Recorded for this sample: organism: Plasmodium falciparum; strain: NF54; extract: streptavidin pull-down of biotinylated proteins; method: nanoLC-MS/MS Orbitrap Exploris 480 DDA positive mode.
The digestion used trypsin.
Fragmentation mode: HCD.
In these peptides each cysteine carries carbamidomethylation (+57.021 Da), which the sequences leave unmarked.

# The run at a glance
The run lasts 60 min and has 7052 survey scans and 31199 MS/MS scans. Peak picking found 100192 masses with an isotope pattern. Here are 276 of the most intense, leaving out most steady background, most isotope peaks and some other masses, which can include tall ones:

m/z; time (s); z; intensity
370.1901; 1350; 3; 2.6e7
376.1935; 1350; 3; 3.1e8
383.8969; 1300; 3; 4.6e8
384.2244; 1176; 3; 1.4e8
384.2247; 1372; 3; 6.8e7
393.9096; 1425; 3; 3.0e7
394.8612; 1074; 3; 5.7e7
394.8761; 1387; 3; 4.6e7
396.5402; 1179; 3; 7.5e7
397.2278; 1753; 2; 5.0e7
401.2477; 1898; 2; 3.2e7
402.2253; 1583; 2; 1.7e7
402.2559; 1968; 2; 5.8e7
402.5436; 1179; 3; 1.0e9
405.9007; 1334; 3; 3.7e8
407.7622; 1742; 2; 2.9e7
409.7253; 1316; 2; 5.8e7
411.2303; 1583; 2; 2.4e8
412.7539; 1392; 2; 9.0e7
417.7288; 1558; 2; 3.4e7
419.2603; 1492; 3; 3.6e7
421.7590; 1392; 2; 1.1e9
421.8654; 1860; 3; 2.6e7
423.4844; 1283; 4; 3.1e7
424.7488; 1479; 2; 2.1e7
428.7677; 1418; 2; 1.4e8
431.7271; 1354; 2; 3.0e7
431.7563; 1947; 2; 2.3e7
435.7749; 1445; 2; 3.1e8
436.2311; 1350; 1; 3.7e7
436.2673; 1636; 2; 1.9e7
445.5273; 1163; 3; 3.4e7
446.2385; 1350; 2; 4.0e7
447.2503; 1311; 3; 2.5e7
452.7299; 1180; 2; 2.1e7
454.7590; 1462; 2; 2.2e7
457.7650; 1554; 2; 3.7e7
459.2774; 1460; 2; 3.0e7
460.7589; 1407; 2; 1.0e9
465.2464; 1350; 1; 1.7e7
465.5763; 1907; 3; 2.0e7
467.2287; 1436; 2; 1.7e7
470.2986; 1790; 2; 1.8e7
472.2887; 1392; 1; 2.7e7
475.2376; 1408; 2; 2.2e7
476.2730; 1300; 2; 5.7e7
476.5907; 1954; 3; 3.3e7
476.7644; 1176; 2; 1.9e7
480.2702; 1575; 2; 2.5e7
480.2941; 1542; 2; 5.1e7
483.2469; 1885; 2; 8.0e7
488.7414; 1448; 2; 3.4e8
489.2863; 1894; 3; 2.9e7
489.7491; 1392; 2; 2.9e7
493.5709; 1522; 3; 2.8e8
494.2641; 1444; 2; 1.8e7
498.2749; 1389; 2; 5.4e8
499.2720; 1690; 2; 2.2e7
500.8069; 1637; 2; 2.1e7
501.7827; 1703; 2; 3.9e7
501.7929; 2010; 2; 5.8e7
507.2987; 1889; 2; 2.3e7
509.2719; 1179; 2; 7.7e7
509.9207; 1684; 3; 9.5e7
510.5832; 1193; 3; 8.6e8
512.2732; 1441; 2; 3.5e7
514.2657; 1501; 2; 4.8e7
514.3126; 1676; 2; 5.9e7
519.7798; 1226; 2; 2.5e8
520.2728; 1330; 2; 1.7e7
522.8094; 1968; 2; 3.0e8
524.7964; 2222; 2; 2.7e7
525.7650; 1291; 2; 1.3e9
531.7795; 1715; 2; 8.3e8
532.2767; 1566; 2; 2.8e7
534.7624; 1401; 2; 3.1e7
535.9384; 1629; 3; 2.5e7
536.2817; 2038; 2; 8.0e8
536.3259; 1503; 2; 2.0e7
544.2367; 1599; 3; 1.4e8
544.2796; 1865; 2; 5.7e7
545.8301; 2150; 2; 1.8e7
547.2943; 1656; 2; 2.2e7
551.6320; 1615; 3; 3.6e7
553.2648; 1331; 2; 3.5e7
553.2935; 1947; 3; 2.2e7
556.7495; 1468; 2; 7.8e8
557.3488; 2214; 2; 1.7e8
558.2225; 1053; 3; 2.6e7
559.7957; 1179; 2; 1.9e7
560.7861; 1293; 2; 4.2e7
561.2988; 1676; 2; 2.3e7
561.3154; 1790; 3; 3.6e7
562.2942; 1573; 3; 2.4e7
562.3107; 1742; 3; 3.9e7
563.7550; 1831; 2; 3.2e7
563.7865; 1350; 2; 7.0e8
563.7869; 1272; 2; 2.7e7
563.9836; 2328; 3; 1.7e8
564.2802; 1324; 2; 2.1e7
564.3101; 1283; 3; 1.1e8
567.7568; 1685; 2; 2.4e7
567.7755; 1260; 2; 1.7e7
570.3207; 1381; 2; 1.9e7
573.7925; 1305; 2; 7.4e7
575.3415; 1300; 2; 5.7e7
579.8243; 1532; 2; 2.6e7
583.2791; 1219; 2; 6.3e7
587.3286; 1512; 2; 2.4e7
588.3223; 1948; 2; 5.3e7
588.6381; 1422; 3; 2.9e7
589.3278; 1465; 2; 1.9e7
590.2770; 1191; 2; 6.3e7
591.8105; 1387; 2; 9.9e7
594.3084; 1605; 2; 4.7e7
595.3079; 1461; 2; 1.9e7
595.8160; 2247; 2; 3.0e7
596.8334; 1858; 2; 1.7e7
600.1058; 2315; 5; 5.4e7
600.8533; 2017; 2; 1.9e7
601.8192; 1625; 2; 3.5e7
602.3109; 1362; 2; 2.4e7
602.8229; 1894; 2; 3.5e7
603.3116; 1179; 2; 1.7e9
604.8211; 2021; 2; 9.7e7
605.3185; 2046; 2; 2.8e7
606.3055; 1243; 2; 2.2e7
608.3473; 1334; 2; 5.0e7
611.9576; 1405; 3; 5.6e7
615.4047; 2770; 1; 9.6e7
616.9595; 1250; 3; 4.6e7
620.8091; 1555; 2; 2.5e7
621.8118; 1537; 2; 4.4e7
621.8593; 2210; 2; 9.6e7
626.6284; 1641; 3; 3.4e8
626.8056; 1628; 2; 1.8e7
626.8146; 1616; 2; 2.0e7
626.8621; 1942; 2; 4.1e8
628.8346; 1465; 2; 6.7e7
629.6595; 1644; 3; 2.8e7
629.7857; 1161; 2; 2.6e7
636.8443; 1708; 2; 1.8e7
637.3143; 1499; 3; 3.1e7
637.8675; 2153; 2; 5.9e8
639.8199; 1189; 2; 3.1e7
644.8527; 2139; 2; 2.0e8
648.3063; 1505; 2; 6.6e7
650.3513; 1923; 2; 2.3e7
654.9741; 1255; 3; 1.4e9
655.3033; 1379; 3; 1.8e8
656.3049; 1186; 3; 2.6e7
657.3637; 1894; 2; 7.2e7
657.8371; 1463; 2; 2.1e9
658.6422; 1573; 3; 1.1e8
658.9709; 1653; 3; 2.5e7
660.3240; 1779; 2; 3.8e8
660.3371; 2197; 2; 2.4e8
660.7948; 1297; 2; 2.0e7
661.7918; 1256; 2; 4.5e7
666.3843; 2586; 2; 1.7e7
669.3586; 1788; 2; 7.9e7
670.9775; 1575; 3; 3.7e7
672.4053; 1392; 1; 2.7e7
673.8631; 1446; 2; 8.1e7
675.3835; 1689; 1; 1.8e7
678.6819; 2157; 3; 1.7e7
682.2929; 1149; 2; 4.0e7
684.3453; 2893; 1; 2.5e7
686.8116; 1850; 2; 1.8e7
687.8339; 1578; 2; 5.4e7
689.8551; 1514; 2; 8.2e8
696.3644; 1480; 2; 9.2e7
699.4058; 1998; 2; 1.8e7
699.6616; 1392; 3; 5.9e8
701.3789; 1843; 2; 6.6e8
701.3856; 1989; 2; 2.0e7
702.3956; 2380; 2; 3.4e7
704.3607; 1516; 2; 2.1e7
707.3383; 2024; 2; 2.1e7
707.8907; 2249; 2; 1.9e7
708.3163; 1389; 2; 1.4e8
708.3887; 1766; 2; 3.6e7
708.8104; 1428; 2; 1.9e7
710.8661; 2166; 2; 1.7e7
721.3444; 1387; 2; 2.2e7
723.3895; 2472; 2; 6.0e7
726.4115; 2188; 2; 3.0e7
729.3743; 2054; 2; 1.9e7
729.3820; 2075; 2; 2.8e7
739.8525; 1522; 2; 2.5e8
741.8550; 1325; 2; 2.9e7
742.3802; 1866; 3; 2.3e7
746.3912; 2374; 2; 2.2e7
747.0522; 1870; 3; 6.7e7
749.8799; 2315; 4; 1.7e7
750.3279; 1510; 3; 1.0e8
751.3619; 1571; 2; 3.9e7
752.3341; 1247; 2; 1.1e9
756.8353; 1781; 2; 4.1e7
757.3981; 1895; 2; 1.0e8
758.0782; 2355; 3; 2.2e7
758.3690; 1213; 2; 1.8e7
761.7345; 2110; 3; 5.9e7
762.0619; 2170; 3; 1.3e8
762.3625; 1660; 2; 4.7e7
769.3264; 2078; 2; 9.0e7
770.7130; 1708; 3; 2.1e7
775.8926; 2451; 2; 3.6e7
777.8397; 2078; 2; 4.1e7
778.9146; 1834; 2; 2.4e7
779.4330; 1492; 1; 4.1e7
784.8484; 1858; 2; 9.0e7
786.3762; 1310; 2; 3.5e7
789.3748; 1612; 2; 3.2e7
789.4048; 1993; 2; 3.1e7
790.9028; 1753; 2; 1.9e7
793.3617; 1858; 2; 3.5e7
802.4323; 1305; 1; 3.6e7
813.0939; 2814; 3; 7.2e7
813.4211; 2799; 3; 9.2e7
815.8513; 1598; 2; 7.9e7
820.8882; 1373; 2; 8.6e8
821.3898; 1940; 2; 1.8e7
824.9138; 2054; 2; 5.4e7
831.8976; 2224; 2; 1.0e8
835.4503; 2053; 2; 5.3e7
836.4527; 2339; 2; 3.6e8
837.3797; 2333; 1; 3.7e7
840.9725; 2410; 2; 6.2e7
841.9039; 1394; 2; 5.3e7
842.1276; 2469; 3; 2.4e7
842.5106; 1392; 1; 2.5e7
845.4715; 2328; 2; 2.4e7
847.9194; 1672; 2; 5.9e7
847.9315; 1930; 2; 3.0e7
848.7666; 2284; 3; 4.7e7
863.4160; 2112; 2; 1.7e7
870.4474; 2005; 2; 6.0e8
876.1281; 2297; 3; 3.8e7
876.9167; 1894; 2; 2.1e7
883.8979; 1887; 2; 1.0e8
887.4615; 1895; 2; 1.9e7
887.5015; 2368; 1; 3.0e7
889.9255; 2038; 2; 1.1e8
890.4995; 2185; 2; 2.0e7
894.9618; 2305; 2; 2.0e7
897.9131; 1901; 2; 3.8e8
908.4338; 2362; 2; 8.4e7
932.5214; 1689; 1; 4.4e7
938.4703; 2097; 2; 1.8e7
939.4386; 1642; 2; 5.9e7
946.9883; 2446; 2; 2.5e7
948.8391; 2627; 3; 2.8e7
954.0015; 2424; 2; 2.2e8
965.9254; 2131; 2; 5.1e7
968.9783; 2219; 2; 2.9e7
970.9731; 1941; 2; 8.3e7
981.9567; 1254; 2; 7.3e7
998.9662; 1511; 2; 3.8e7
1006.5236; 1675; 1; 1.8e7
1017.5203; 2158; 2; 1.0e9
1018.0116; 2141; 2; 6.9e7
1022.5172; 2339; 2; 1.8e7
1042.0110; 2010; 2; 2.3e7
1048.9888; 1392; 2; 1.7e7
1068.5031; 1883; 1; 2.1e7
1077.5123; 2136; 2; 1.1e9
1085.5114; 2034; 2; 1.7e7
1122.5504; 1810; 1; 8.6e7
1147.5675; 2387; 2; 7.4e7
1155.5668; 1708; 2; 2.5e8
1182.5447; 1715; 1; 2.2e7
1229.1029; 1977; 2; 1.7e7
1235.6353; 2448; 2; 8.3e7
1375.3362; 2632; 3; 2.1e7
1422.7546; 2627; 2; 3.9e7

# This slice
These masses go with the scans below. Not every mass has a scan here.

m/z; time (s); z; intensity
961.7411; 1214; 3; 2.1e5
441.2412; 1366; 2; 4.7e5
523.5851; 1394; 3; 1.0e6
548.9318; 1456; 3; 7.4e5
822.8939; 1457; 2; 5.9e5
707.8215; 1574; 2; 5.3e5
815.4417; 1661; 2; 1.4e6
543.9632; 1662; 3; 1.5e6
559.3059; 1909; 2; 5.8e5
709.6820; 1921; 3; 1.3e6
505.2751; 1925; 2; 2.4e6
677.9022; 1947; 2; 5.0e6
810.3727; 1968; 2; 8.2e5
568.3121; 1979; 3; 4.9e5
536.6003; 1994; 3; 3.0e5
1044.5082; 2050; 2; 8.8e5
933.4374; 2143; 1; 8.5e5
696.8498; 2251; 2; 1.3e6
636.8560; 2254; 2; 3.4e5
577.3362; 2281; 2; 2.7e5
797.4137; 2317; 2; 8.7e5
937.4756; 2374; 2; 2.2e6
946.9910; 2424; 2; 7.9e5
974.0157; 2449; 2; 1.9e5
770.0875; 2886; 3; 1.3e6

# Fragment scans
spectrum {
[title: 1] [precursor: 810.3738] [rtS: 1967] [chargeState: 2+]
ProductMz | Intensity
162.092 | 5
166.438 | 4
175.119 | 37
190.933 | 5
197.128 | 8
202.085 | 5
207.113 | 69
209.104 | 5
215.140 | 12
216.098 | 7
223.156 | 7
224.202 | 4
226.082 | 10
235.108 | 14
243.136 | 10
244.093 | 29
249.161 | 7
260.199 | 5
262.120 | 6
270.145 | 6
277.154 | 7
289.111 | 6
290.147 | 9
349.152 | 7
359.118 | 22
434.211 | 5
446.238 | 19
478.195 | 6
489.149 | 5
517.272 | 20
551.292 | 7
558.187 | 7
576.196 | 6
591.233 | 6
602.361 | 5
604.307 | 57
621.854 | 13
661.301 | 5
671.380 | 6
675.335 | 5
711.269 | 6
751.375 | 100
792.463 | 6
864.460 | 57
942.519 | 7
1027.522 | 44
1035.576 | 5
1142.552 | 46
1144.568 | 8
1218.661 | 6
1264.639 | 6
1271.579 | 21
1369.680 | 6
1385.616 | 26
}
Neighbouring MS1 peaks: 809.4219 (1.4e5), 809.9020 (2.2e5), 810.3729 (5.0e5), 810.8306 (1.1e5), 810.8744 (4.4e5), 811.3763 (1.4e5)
Possible identities:
1) SFNEDYLFSAGVDR (very strong)
Ion assignments:
175.12,y1
207.11,a2
216.10,SAG internal
226.08,NE-H2O internal
235.11,b2
244.09,NE internal
249.16,YL-CO internal
262.12,FN internal
277.15,YL internal
290.15,y2
349.15,b3
359.12,NED internal
446.24,y4
478.20,b4
517.27,y5
576.20,b5-NH3
604.31,y6
751.38,y7
864.46,y8
1027.52,y9
1142.55,y10

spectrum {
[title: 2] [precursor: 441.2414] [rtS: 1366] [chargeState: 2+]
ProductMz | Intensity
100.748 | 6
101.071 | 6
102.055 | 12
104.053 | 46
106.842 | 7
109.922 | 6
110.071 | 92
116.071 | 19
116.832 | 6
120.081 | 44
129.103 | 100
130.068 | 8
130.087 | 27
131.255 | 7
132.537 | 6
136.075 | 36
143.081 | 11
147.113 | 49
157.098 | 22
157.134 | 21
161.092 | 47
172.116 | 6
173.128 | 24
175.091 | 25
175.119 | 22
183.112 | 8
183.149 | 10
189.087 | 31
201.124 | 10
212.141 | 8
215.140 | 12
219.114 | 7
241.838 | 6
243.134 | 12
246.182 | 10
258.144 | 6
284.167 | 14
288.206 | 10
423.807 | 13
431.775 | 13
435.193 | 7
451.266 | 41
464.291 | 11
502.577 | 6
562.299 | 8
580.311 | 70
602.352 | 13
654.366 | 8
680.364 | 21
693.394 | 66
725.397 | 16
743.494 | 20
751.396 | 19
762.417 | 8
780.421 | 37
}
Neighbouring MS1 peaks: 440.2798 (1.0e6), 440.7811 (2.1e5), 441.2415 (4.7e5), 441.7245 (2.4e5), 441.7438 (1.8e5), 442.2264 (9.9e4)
Possible identities:
1) TSLEYIR (very strong)
Ion assignments:
102.06,E immonium
136.08,Y immonium
161.09,a2
175.12,y1
189.09,b2
288.21,y2
451.27,y3
562.30,y4-H2O
580.31,y4
693.39,y5
762.42,y6-H2O
780.42,y6

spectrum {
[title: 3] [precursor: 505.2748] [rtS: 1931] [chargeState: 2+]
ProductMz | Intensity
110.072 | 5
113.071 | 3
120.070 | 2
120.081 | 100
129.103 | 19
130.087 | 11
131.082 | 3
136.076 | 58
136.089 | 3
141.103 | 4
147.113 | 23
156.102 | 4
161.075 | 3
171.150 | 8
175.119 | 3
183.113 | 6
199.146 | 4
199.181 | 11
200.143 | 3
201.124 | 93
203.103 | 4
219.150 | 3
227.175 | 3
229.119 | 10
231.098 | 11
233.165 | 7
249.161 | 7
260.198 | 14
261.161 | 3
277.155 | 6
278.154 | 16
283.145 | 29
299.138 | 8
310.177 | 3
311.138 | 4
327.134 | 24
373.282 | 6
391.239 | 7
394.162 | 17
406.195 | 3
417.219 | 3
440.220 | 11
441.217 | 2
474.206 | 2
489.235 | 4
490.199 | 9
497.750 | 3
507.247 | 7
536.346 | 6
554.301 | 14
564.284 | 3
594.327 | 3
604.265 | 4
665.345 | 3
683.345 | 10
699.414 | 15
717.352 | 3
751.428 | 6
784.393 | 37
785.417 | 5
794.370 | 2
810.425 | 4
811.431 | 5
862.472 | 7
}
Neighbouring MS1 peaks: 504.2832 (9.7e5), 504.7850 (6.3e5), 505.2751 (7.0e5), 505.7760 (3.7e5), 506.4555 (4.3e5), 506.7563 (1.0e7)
Possible identities:
1) FYYYIIK (very strong)
Ion assignments:
120.08,F immonium
129.10,y1-H2O
130.09,y1-NH3
136.08,Y immonium
147.11,y1
260.20,y2
283.15,a2
311.14,b2
373.28,y3
440.22,YYI internal
474.21,b3
490.20,YYY internal
536.35,y4
699.41,y5
862.47,y6

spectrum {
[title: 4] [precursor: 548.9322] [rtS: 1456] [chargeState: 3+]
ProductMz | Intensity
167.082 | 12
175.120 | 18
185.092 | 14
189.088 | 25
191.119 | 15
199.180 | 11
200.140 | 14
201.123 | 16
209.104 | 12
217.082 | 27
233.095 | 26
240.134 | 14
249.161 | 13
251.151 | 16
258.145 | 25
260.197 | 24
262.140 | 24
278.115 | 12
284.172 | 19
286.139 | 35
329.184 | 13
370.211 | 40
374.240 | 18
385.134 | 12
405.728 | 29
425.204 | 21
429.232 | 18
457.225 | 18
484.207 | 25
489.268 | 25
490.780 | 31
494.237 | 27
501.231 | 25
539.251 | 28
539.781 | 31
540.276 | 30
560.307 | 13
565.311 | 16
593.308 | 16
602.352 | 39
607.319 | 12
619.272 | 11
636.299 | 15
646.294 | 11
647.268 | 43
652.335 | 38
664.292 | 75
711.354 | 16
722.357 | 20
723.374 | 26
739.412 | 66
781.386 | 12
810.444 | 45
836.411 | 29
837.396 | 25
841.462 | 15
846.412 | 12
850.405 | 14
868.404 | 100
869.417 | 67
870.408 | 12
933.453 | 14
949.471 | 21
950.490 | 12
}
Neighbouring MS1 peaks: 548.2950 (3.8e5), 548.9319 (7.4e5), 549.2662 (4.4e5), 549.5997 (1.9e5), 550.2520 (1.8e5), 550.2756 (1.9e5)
Possible identities:
1) KEENYISELNYDK (very strong)
Ion assignments:
185.09,b3-H2O++
240.13,b2-H2O
258.15,b2
262.14,y2
425.20,y3
484.21,b4-NH3
501.23,b4
539.25,y4
636.30,a5
646.29,b5-H2O
647.27,b5-NH3
652.34,y5
664.29,b5
781.39,y6
846.41,b7-H2O
850.41,y7-H2O
868.40,y7

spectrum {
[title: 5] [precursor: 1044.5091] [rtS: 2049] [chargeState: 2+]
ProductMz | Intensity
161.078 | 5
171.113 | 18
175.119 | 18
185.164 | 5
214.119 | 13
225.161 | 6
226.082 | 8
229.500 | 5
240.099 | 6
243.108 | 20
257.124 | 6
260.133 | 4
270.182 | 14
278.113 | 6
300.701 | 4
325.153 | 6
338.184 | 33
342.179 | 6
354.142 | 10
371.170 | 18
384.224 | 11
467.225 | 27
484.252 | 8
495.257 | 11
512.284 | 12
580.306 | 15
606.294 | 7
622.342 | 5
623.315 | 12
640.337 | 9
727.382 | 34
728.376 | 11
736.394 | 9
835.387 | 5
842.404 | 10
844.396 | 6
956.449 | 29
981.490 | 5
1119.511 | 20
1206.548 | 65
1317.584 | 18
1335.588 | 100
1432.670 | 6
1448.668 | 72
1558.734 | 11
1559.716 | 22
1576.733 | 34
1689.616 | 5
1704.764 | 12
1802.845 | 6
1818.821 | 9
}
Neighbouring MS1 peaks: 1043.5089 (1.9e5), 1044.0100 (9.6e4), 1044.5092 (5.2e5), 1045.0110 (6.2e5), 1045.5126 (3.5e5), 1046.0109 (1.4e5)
Possible identities:
1) GLVNQQIESYNDFIEYR (very strong)
Ion assignments:
171.11,b2
175.12,y1
214.12,VN internal
243.11,NQ internal
257.12,QQ internal
270.18,b3
278.11,YN internal
338.18,y2
342.18,VNQ internal
371.17,NQQ internal
384.22,b4
467.23,y3
484.25,NQQI internal
495.26,b5-NH3
512.28,b5
580.31,y4
622.34,b6-H2O
623.32,b6-NH3
640.34,b6
727.38,y5
736.39,b7-NH3
842.40,y6
844.40,y13-NH3++
956.45,y7
1119.51,y8
1206.55,y9
1317.58,y10-H2O
1335.59,y10
1448.67,y11
1558.73,y12-H2O
1559.72,y12-NH3
1576.73,y12
1704.76,y13
1818.82,y14

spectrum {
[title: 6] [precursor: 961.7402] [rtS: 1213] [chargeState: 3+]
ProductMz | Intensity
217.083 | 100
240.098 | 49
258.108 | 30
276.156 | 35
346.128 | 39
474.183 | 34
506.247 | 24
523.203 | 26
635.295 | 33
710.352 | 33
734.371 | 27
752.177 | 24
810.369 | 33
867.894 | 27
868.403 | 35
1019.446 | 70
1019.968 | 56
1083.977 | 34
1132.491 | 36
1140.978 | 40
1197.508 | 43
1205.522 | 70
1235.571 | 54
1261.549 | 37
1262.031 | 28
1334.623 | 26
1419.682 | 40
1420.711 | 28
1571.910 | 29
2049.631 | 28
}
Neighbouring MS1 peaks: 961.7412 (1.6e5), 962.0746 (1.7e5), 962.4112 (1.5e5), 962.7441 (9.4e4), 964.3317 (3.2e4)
Possible identities:
1) SEEQENEDSTDAEAIDKEEVETEEK (very strong)
Ion assignments:
217.08,b2
240.10,EQ-H2O internal
258.11,EQ internal
276.16,y2
346.13,b3
474.18,b4
506.25,y4
635.30,y5
710.35,y12++
734.37,y6
867.89,y15++
868.40,y15++ isotope
1019.45,y18++
1083.98,y19++
1132.49,y20-NH3++
1140.98,y20++
1205.52,y21++
1235.57,y10
1419.68,y12

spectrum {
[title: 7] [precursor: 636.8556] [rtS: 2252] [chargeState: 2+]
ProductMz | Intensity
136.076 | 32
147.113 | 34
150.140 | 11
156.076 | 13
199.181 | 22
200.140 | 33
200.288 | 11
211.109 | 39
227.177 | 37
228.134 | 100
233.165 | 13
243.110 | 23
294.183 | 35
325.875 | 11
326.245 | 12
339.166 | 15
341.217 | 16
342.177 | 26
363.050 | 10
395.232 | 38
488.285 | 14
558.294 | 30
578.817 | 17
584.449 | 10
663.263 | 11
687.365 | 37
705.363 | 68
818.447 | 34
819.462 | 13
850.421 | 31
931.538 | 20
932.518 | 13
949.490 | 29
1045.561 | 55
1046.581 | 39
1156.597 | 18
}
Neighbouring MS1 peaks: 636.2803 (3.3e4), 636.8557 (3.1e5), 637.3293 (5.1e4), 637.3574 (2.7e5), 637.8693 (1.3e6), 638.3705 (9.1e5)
Possible identities:
1) VQNLLFYTFK (very strong)
Ion assignments:
136.08,Y immonium
147.11,y1
199.18,LL-CO internal
200.14,a2
211.11,b2-NH3
227.18,LL internal
228.13,b2
243.11,QN internal
294.18,y2
341.22,NLL internal
342.18,b3
395.23,y3
488.29,NLLF internal
558.29,y4
705.36,y5
818.45,y6
931.54,y7
1045.56,y8
1156.60,y9-NH3

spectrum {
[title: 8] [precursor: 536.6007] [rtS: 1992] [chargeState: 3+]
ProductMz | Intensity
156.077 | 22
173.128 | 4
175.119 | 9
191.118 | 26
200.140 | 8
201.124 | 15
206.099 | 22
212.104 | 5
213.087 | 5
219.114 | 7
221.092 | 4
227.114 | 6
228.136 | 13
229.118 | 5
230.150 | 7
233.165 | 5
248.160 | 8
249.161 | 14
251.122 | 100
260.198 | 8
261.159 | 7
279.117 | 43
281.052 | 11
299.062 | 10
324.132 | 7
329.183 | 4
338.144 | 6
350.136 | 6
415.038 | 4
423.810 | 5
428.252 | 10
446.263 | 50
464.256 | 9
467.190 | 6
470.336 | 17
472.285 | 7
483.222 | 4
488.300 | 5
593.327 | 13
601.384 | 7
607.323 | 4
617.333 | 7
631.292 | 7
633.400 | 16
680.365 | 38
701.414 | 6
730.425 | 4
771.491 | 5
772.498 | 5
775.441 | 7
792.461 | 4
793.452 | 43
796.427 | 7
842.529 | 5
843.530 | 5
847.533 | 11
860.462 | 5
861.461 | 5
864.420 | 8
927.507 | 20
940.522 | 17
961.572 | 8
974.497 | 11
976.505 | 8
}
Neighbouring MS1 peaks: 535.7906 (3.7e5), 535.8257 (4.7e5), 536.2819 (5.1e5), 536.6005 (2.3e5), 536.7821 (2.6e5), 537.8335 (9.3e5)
Possible identities:
1) GLDAHLEQIFQEAH (moderate)
Ion assignments:
156.08,y1
227.11,y2
338.14,y3-H2O
467.19,y4-NH3
607.32,b6
631.29,y5
864.42,b8

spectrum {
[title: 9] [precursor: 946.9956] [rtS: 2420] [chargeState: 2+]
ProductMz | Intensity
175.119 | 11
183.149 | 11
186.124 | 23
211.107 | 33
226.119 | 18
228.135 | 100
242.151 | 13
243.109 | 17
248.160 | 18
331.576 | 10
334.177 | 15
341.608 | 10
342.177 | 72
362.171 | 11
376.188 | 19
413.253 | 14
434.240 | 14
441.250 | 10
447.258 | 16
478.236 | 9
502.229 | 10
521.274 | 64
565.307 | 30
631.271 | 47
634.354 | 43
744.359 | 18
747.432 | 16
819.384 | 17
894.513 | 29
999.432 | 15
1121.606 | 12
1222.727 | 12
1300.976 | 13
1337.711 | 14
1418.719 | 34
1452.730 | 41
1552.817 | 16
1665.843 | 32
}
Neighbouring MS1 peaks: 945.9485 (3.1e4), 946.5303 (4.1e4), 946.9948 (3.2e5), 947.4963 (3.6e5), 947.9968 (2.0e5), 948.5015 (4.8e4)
Possible identities:
1) VQNVDDTNIFIISWTK (very strong)
Ion assignments:
211.11,b2-NH3
228.14,b2
243.11,QN internal
248.16,y2
342.18,b3
413.25,a4
434.24,y3
441.25,b4
521.27,y4
634.35,y5
747.43,y6
894.51,y7
1337.71,y11
1452.73,y12
1665.84,y14

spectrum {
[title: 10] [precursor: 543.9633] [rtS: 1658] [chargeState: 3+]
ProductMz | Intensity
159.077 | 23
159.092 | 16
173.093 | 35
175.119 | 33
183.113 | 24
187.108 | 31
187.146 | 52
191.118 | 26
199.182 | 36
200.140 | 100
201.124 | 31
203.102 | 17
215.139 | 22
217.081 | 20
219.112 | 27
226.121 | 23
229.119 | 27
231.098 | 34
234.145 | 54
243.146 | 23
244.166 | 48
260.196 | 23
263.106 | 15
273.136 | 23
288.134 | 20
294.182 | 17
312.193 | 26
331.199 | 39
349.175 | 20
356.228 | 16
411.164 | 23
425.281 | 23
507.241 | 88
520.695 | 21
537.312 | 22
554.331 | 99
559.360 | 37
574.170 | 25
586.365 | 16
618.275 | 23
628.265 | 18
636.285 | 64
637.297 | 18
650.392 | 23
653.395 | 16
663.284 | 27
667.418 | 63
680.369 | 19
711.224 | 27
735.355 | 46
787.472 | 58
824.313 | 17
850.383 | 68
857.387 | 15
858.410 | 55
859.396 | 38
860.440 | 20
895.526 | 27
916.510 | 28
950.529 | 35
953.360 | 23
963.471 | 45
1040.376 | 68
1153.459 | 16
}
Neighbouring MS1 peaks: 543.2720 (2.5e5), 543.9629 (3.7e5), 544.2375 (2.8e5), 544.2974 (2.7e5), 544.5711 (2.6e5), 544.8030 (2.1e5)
Possible identities:
1) NKPTLILDVEGTDSK (very strong)
Ion assignments:
226.12,b2-NH3
234.15,y2
243.15,b2
294.18,PTL-H2O internal
312.19,PTL internal
349.18,y3
507.24,y5
554.33,b5
618.28,y6-H2O
636.29,y6
650.39,b6-NH3
667.42,b6
735.36,y7
850.38,y8
895.53,b8
963.47,y9

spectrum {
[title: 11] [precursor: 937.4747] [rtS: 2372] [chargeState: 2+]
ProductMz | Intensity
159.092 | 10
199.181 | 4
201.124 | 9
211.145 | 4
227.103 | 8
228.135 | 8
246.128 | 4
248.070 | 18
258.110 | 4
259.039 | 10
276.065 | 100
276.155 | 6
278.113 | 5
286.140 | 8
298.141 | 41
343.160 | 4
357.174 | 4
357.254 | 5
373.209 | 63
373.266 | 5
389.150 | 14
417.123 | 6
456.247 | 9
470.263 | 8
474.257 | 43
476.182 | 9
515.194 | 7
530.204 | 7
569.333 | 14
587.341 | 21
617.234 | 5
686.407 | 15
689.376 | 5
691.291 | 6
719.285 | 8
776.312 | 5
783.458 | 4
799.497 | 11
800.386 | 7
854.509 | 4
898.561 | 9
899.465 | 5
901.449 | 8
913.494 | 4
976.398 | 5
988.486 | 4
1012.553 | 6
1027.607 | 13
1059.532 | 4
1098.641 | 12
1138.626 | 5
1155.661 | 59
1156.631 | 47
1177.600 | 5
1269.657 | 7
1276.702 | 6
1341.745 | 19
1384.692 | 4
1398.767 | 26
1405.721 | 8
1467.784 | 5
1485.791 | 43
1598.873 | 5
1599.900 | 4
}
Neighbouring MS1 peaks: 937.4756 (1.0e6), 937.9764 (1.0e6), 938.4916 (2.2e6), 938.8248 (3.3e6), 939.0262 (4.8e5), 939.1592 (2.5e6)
Possible identities:
1) DCISGWGAEVLVLTPEK (very strong)
Ion assignments:
159.09,W immonium
201.12,IS internal
227.10,PE internal
248.07,a2
258.11,GAE internal
276.07,b2
276.16,y2
373.21,y3
389.15,b3
456.25,y4-H2O
474.26,y4
476.18,b4
515.19,b5-H2O
569.33,y5-H2O
587.34,y5
686.41,y6
691.29,a6
719.29,b6
776.31,b7
799.50,y7
898.56,y8
976.40,b9
1027.61,y9
1098.64,y10
1138.63,y11-NH3
1155.66,y11
1341.75,y12
1398.77,y13
1467.78,y14-H2O
1485.79,y14
1598.87,y15

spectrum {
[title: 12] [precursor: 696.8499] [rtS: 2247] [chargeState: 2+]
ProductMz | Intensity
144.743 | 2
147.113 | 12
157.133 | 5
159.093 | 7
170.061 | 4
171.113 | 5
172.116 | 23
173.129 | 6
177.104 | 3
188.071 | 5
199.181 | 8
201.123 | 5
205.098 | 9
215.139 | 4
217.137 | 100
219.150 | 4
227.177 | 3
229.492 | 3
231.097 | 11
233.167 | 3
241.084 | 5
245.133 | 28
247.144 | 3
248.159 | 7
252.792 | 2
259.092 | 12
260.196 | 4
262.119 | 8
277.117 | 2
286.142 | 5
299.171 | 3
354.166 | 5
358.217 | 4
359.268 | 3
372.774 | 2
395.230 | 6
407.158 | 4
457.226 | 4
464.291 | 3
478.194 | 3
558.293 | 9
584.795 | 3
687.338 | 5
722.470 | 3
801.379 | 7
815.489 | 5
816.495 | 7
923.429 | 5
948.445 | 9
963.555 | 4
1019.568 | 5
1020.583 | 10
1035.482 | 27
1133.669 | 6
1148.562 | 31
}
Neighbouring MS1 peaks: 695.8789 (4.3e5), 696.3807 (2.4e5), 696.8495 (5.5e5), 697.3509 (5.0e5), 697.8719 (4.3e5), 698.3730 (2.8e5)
Possible identities:
1) MILSFNEYFTK (very strong)
Ion assignments:
147.11,y1
173.13,LS-CO internal
199.18,IL-CO internal
201.12,LS internal
217.14,a2
227.18,IL internal
245.13,b2
248.16,y2
262.12,FN internal
358.22,b3
395.23,y3
407.16,NEY internal
478.19,SFNE internal
558.29,y4
687.34,y5
801.38,y6
948.45,y7
1035.48,y8
1148.56,y9

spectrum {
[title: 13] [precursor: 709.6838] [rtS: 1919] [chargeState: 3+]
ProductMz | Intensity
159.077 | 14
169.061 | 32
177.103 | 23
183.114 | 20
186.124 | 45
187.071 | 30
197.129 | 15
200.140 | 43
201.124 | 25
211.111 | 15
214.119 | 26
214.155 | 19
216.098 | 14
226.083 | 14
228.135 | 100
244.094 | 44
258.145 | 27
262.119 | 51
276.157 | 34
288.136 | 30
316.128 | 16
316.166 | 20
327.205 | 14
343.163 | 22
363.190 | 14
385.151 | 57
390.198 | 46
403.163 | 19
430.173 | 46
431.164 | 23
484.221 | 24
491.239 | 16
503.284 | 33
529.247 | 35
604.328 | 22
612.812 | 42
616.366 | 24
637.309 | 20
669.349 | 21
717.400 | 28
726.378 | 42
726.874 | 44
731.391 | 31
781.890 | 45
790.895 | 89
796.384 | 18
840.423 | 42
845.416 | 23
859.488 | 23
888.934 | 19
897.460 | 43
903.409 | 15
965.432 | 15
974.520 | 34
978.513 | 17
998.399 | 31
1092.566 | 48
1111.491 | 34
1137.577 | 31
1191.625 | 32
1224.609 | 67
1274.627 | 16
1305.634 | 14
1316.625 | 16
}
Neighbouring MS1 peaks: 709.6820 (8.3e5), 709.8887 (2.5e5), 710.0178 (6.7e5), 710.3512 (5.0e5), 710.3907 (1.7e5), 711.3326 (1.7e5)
Possible identities:
1) EGFNVENLSYDKDILNEK (very strong)
Ion assignments:
159.08,a2
169.06,b2-H2O
183.11,LS-H2O internal
186.12,NV-CO internal
187.07,b2
200.14,NL-CO internal
201.12,LS internal
214.12,NV internal
216.10,EN-CO internal
226.08,EN-H2O internal
228.14,NL internal
244.09,EN internal
258.15,y2-H2O
262.12,FN internal
276.16,y2
316.13,b3-H2O
343.16,NVE internal
390.20,y3
430.17,b4-H2O
431.16,b4-NH3
503.28,y4
529.25,b5-H2O
612.81,y10++
616.37,y5
669.35,y11++
726.38,y12++
726.87,y12++ isotope
731.39,y6
781.89,y13-H2O++
790.90,y13++
840.42,y14++
859.49,y7
888.93,y15-NH3++
897.46,y15++
903.41,b8
974.52,y8
1137.58,y9
1224.61,y10

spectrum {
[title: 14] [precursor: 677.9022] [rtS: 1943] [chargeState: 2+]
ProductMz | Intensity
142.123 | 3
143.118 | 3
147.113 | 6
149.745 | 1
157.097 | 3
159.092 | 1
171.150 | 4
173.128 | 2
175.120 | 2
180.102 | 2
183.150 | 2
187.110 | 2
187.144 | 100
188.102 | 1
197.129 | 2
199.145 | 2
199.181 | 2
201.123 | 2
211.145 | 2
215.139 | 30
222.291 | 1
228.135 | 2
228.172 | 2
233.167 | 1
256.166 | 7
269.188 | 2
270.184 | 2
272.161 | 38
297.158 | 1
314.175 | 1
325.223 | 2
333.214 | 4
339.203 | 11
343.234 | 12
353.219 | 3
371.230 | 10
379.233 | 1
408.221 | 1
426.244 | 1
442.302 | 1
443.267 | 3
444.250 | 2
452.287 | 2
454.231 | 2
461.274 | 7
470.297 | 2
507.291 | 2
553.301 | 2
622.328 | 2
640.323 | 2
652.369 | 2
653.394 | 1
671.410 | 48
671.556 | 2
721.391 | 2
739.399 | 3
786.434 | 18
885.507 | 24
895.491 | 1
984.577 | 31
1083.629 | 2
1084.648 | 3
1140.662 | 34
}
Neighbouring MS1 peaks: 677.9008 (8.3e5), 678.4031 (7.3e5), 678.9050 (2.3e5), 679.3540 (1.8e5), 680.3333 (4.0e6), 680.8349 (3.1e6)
Possible identities:
1) TIGVVVDPIQSVK (very strong)
Ion assignments:
147.11,y1
157.10,GV internal
171.15,VV-CO internal
183.15,PI-CO internal
187.11,SV internal
187.14,a2
197.13,b2-H2O
199.15,VV internal
211.15,PI internal
215.14,b2
228.17,y2-H2O
256.17,GVV internal
270.18,IGV internal
272.16,b3
333.21,y3
339.20,PIQ internal
343.23,a4
353.22,b4-H2O
371.23,b4
442.30,a5
443.27,y4-H2O
444.25,y4-NH3
452.29,b5-H2O
454.23,DPIQ internal
461.27,y4
470.30,b5
653.39,y6-H2O
671.41,y6
786.43,y7
885.51,y8
984.58,y9
1140.66,y11

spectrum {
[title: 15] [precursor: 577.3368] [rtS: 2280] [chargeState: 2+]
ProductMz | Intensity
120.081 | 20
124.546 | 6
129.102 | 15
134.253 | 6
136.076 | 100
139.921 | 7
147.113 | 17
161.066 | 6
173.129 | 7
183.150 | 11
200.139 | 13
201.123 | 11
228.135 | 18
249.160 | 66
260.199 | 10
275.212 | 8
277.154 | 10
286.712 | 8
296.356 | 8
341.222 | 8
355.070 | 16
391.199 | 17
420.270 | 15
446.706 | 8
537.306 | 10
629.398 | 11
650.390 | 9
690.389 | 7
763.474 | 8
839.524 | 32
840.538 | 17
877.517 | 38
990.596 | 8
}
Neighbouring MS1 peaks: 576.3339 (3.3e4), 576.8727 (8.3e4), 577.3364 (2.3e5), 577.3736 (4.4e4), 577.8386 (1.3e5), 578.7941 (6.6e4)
Possible identities:
1) YINLINYLK (very strong)
Ion assignments:
129.10,y1-H2O
136.08,Y immonium
147.11,y1
200.14,IN-CO internal
228.14,IN internal
249.16,a2
260.20,y2
277.15,b2
341.22,INL internal
391.20,b3
537.31,y4
650.39,y5
763.47,y6
877.52,y7
990.60,y8

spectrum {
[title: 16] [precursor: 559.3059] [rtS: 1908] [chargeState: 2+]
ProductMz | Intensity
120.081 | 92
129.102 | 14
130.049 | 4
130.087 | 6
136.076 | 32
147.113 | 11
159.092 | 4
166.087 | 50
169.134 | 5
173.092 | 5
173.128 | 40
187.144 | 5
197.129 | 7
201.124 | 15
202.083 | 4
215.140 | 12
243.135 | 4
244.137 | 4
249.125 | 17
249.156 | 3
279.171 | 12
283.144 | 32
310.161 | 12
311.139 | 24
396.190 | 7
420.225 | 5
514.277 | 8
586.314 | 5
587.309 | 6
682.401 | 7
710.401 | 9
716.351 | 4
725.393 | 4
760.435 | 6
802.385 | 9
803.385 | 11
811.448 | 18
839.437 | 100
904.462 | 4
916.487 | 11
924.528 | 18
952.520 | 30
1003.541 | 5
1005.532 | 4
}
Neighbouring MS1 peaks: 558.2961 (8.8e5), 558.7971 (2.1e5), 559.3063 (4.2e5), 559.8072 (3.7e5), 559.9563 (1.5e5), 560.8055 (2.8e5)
Possible identities:
1) GGSGVRPVELF (very strong)
Ion assignments:
120.08,F immonium
166.09,y1
169.13,PV-CO internal
197.13,PV internal
202.08,b3
215.14,EL-CO internal
243.14,EL internal
249.13,b6-NH3++
279.17,y2
420.23,b9++
514.28,b6
586.31,y5-H2O
682.40,a8
710.40,b8
760.44,y6
811.45,a9
839.44,b9
924.53,a10
952.52,b10
1003.54,y9

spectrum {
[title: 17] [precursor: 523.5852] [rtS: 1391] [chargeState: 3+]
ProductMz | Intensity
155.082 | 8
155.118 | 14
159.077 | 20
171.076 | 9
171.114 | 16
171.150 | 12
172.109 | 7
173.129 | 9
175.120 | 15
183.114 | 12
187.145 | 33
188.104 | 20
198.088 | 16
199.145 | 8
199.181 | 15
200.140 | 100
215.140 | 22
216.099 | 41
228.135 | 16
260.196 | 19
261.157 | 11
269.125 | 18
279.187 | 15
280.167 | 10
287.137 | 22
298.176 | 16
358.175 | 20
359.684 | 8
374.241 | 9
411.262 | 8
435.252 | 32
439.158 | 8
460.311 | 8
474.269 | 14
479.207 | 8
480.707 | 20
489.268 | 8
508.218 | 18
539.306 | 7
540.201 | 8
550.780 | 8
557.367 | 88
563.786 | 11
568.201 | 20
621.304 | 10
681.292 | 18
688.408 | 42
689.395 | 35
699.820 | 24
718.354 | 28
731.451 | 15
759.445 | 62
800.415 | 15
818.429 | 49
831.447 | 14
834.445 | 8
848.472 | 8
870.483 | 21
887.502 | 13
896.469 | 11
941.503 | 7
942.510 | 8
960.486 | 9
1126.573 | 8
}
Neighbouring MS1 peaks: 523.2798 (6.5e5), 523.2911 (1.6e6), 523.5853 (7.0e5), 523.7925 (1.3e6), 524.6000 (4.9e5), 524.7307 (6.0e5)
Possible identities:
1) GLGEDHELPLCSNK (very strong)
Ion assignments:
171.11,b2
200.14,a3
228.14,b3
261.16,y2
359.68,y6++
439.16,GEDH internal
508.22,y4
621.30,y5
699.82,y12++
718.35,y6
831.45,y7
960.49,y8
Likely co-fragmented peptide: ASQAMPTVIK (2+), giving b2 159.08, y2 260.20, b3 287.14, b4 358.18, y4 460.31, y5 557.37, y6 688.41, y7 759.45, y8 887.50

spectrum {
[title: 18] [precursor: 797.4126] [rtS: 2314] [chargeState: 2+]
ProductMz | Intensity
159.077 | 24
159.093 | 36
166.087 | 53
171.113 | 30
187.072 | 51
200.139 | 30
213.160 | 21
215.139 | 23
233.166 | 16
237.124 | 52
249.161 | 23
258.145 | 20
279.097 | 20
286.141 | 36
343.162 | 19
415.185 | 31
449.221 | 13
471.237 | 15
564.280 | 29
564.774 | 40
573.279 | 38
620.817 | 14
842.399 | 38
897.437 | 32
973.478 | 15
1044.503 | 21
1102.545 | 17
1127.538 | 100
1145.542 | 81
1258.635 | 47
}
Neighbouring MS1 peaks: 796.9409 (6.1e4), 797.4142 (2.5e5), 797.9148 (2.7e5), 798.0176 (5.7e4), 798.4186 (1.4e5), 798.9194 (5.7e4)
Possible identities:
1) DAVEKPQEFTIVAF (very strong)
Ion assignments:
159.08,a2
166.09,y1
171.11,AV internal
187.07,b2
213.16,IV internal
215.14,TI internal
237.12,y2
258.15,a3
286.14,b3
415.19,b4
449.22,b8++
573.28,b10++
620.82,b11-H2O++
897.44,b8
1044.50,b9
1127.54,b10-H2O
1145.54,b10
1258.64,b11

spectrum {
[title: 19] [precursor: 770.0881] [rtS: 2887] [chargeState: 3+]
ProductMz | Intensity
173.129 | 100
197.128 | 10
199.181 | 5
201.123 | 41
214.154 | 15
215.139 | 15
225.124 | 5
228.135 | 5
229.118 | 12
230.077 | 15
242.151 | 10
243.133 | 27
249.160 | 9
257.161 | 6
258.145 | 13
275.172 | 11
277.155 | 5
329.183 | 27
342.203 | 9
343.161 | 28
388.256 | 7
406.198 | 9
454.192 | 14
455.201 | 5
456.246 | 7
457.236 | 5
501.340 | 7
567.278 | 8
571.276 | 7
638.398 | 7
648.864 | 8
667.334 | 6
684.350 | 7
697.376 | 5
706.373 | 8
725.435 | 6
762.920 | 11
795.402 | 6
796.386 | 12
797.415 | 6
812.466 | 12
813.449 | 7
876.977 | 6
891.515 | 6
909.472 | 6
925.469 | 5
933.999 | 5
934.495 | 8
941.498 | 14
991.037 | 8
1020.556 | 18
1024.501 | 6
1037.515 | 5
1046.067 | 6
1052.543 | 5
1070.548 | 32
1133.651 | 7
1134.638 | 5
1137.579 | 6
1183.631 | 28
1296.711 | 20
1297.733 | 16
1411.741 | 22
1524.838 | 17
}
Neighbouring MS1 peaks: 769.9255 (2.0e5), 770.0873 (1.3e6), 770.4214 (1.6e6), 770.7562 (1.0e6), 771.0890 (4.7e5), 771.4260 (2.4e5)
Possible identities:
1) SLQINDILDLLEESSHLIQK (very strong)
Ion assignments:
173.13,a2
201.12,b2
214.15,LQ-CO internal
215.14,LE-CO internal
225.12,LE-H2O internal
228.14,IN internal
229.12,DI internal
230.08,ND internal
242.15,LQ internal
243.13,LE internal
257.16,y2-H2O
258.15,y2-NH3
275.17,y2
329.18,b3
342.20,DIL internal
343.16,IND internal
388.26,y3
456.25,INDI internal
501.34,y4
638.40,y5
648.86,y11++
697.38,y12-H2O++
706.37,y12++
725.44,y6
762.92,y13++
812.47,y7
876.98,y15++
925.47,y16-NH3++
934.00,y16++
934.50,y16++ isotope
941.50,y8
1046.07,y18-NH3++
1052.54,y9-H2O
1070.55,y9
1183.63,y10
1296.71,y11
1411.74,y12
1524.84,y13

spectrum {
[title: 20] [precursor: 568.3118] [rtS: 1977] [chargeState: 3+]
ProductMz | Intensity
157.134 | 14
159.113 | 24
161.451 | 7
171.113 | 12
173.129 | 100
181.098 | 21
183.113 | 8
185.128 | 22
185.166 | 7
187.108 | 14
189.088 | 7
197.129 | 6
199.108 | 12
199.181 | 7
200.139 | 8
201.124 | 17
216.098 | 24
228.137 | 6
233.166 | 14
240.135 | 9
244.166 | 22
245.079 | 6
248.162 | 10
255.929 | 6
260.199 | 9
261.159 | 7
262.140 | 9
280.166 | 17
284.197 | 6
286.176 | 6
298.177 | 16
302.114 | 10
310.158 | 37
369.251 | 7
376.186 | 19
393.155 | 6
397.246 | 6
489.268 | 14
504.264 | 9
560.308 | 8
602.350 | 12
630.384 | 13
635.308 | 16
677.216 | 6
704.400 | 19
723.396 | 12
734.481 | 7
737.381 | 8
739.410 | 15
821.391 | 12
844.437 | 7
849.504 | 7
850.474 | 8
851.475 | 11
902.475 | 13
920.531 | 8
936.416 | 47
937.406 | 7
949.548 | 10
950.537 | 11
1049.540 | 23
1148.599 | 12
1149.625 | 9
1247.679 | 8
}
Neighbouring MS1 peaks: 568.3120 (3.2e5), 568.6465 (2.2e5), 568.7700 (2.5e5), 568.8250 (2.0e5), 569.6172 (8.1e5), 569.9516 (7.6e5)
Possible identities:
1) (ac)-SKPTVVFYHIINDK (strong)
Ion assignments:
240.14,b2-H2O
262.14,y2
376.19,y3
489.27,y4
602.35,y5
723.40,y12++
739.41,y6
902.48,y7
1049.54,y8
1148.60,y9
1247.68,y10

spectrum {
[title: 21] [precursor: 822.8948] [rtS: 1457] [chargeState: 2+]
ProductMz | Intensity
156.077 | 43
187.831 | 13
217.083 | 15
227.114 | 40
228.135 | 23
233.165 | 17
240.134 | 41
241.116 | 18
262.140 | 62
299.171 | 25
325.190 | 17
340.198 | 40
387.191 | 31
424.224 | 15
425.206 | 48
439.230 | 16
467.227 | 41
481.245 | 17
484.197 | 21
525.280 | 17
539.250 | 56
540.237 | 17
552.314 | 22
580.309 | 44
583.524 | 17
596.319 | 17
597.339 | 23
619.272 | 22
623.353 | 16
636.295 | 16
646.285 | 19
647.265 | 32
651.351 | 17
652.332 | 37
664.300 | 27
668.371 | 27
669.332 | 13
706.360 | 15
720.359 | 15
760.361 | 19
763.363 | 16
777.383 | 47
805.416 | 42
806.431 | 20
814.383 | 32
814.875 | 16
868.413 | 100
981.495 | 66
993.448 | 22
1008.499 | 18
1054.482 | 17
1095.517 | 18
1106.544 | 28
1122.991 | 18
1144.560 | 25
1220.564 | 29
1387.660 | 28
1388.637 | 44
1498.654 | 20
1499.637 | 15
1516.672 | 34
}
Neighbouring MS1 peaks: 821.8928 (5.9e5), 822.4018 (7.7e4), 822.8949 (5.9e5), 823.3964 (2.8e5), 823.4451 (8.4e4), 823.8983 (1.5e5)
The same neutral mass as scan 4, in a different charge state and at about the same time. The peaks in common include that scan's b5, y2, y3, y4, y5 and y7.
Possible identities:
1) KEENYISELNYDK (very strong)
Ion assignments:
217.08,SE internal
228.14,LN internal
240.13,b2-H2O
241.12,b2-NH3
262.14,y2
387.19,b3
425.21,y3
539.25,y4
646.29,b5-H2O
647.27,b5-NH3
652.33,y5
664.30,b5
760.36,b6-NH3
763.36,y6-H2O
777.38,b6
814.38,parent-NH3++
868.41,y7
981.50,y8
993.45,b8
1106.54,b9
1144.56,y9
1387.66,y11
1498.65,b12
1499.64,y12-NH3
1516.67,y12

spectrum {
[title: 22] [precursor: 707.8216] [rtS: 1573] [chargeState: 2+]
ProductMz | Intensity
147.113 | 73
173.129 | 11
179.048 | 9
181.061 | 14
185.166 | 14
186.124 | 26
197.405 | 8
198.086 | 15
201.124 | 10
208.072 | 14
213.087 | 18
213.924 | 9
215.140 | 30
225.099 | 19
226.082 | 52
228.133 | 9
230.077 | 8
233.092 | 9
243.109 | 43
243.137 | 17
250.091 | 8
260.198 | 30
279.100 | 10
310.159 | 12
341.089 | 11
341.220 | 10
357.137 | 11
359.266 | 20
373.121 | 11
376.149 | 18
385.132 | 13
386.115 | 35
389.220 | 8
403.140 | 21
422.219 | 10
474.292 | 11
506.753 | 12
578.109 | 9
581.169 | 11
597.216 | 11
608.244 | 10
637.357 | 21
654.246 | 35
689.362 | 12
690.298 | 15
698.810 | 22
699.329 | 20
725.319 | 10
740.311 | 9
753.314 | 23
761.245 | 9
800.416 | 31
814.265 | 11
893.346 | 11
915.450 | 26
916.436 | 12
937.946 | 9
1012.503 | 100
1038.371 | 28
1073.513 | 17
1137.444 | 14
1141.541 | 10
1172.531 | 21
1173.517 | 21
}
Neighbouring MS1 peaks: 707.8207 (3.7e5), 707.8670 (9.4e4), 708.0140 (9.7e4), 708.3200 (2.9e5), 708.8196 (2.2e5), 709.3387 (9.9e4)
Possible identities:
1) QNCPDYYDVIK (very strong)
Ion assignments:
147.11,y1
213.09,PD internal
225.10,b2-H2O
226.08,b2-NH3
243.11,b2
260.20,y2
279.10,DY internal
359.27,y3
373.12,CPD internal
376.15,PDY internal
385.13,b3-H2O
386.12,b3-NH3
403.14,b3
474.29,y4
506.75,y8++
597.22,b5-H2O
637.36,y5
654.25,PDYYD internal
698.81,parent-H2O++
753.31,PDYYDV internal
800.42,y6
915.45,y7
1012.50,y8
1038.37,b8-H2O
1172.53,y9

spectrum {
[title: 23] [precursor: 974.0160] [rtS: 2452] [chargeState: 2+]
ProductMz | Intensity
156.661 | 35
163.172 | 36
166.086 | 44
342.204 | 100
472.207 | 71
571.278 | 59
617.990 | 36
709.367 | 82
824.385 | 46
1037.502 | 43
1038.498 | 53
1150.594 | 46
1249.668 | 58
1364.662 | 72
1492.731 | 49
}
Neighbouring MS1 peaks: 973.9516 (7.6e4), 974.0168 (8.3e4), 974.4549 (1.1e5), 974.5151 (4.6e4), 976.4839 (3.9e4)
Possible identities:
1) LIDIQDVINVDYGLNSR (very strong)
Ion assignments:
342.20,b3
472.21,DIQD internal
709.37,y6
824.39,y7
1037.50,y9
1038.50,y9 isotope
1150.59,y10
1249.67,y11
1364.66,y12
1492.73,y13

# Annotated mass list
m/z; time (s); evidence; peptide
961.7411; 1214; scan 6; SEEQENEDSTDAEAIDKEEVETEEK
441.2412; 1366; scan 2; TSLEYIR
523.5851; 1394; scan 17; GLGEDHELPLCSNK
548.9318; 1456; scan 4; KEENYISELNYDK
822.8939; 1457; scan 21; KEENYISELNYDK
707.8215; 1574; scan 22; QNCPDYYDVIK
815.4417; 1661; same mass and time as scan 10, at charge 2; NKPTLILDVEGTDSK
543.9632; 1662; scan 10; NKPTLILDVEGTDSK
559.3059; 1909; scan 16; GGSGVRPVELF
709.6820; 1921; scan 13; EGFNVENLSYDKDILNEK
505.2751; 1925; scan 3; FYYYIIK
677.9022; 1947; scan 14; TIGVVVDPIQSVK
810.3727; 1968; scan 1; SFNEDYLFSAGVDR
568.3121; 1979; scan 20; (ac)-SKPTVVFYHIINDK
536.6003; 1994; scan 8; GLDAHLEQIFQEAH (uncertain)
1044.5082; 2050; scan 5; GLVNQQIESYNDFIEYR
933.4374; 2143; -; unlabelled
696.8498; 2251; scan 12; MILSFNEYFTK
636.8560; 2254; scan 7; VQNLLFYTFK
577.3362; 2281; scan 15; YINLINYLK
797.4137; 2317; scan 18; DAVEKPQEFTIVAF
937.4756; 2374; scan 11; DCISGWGAEVLVLTPEK
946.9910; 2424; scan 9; VQNVDDTNIFIISWTK
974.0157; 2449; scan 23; LIDIQDVINVDYGLNSR
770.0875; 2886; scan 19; SLQINDILDLLEESSHLIQK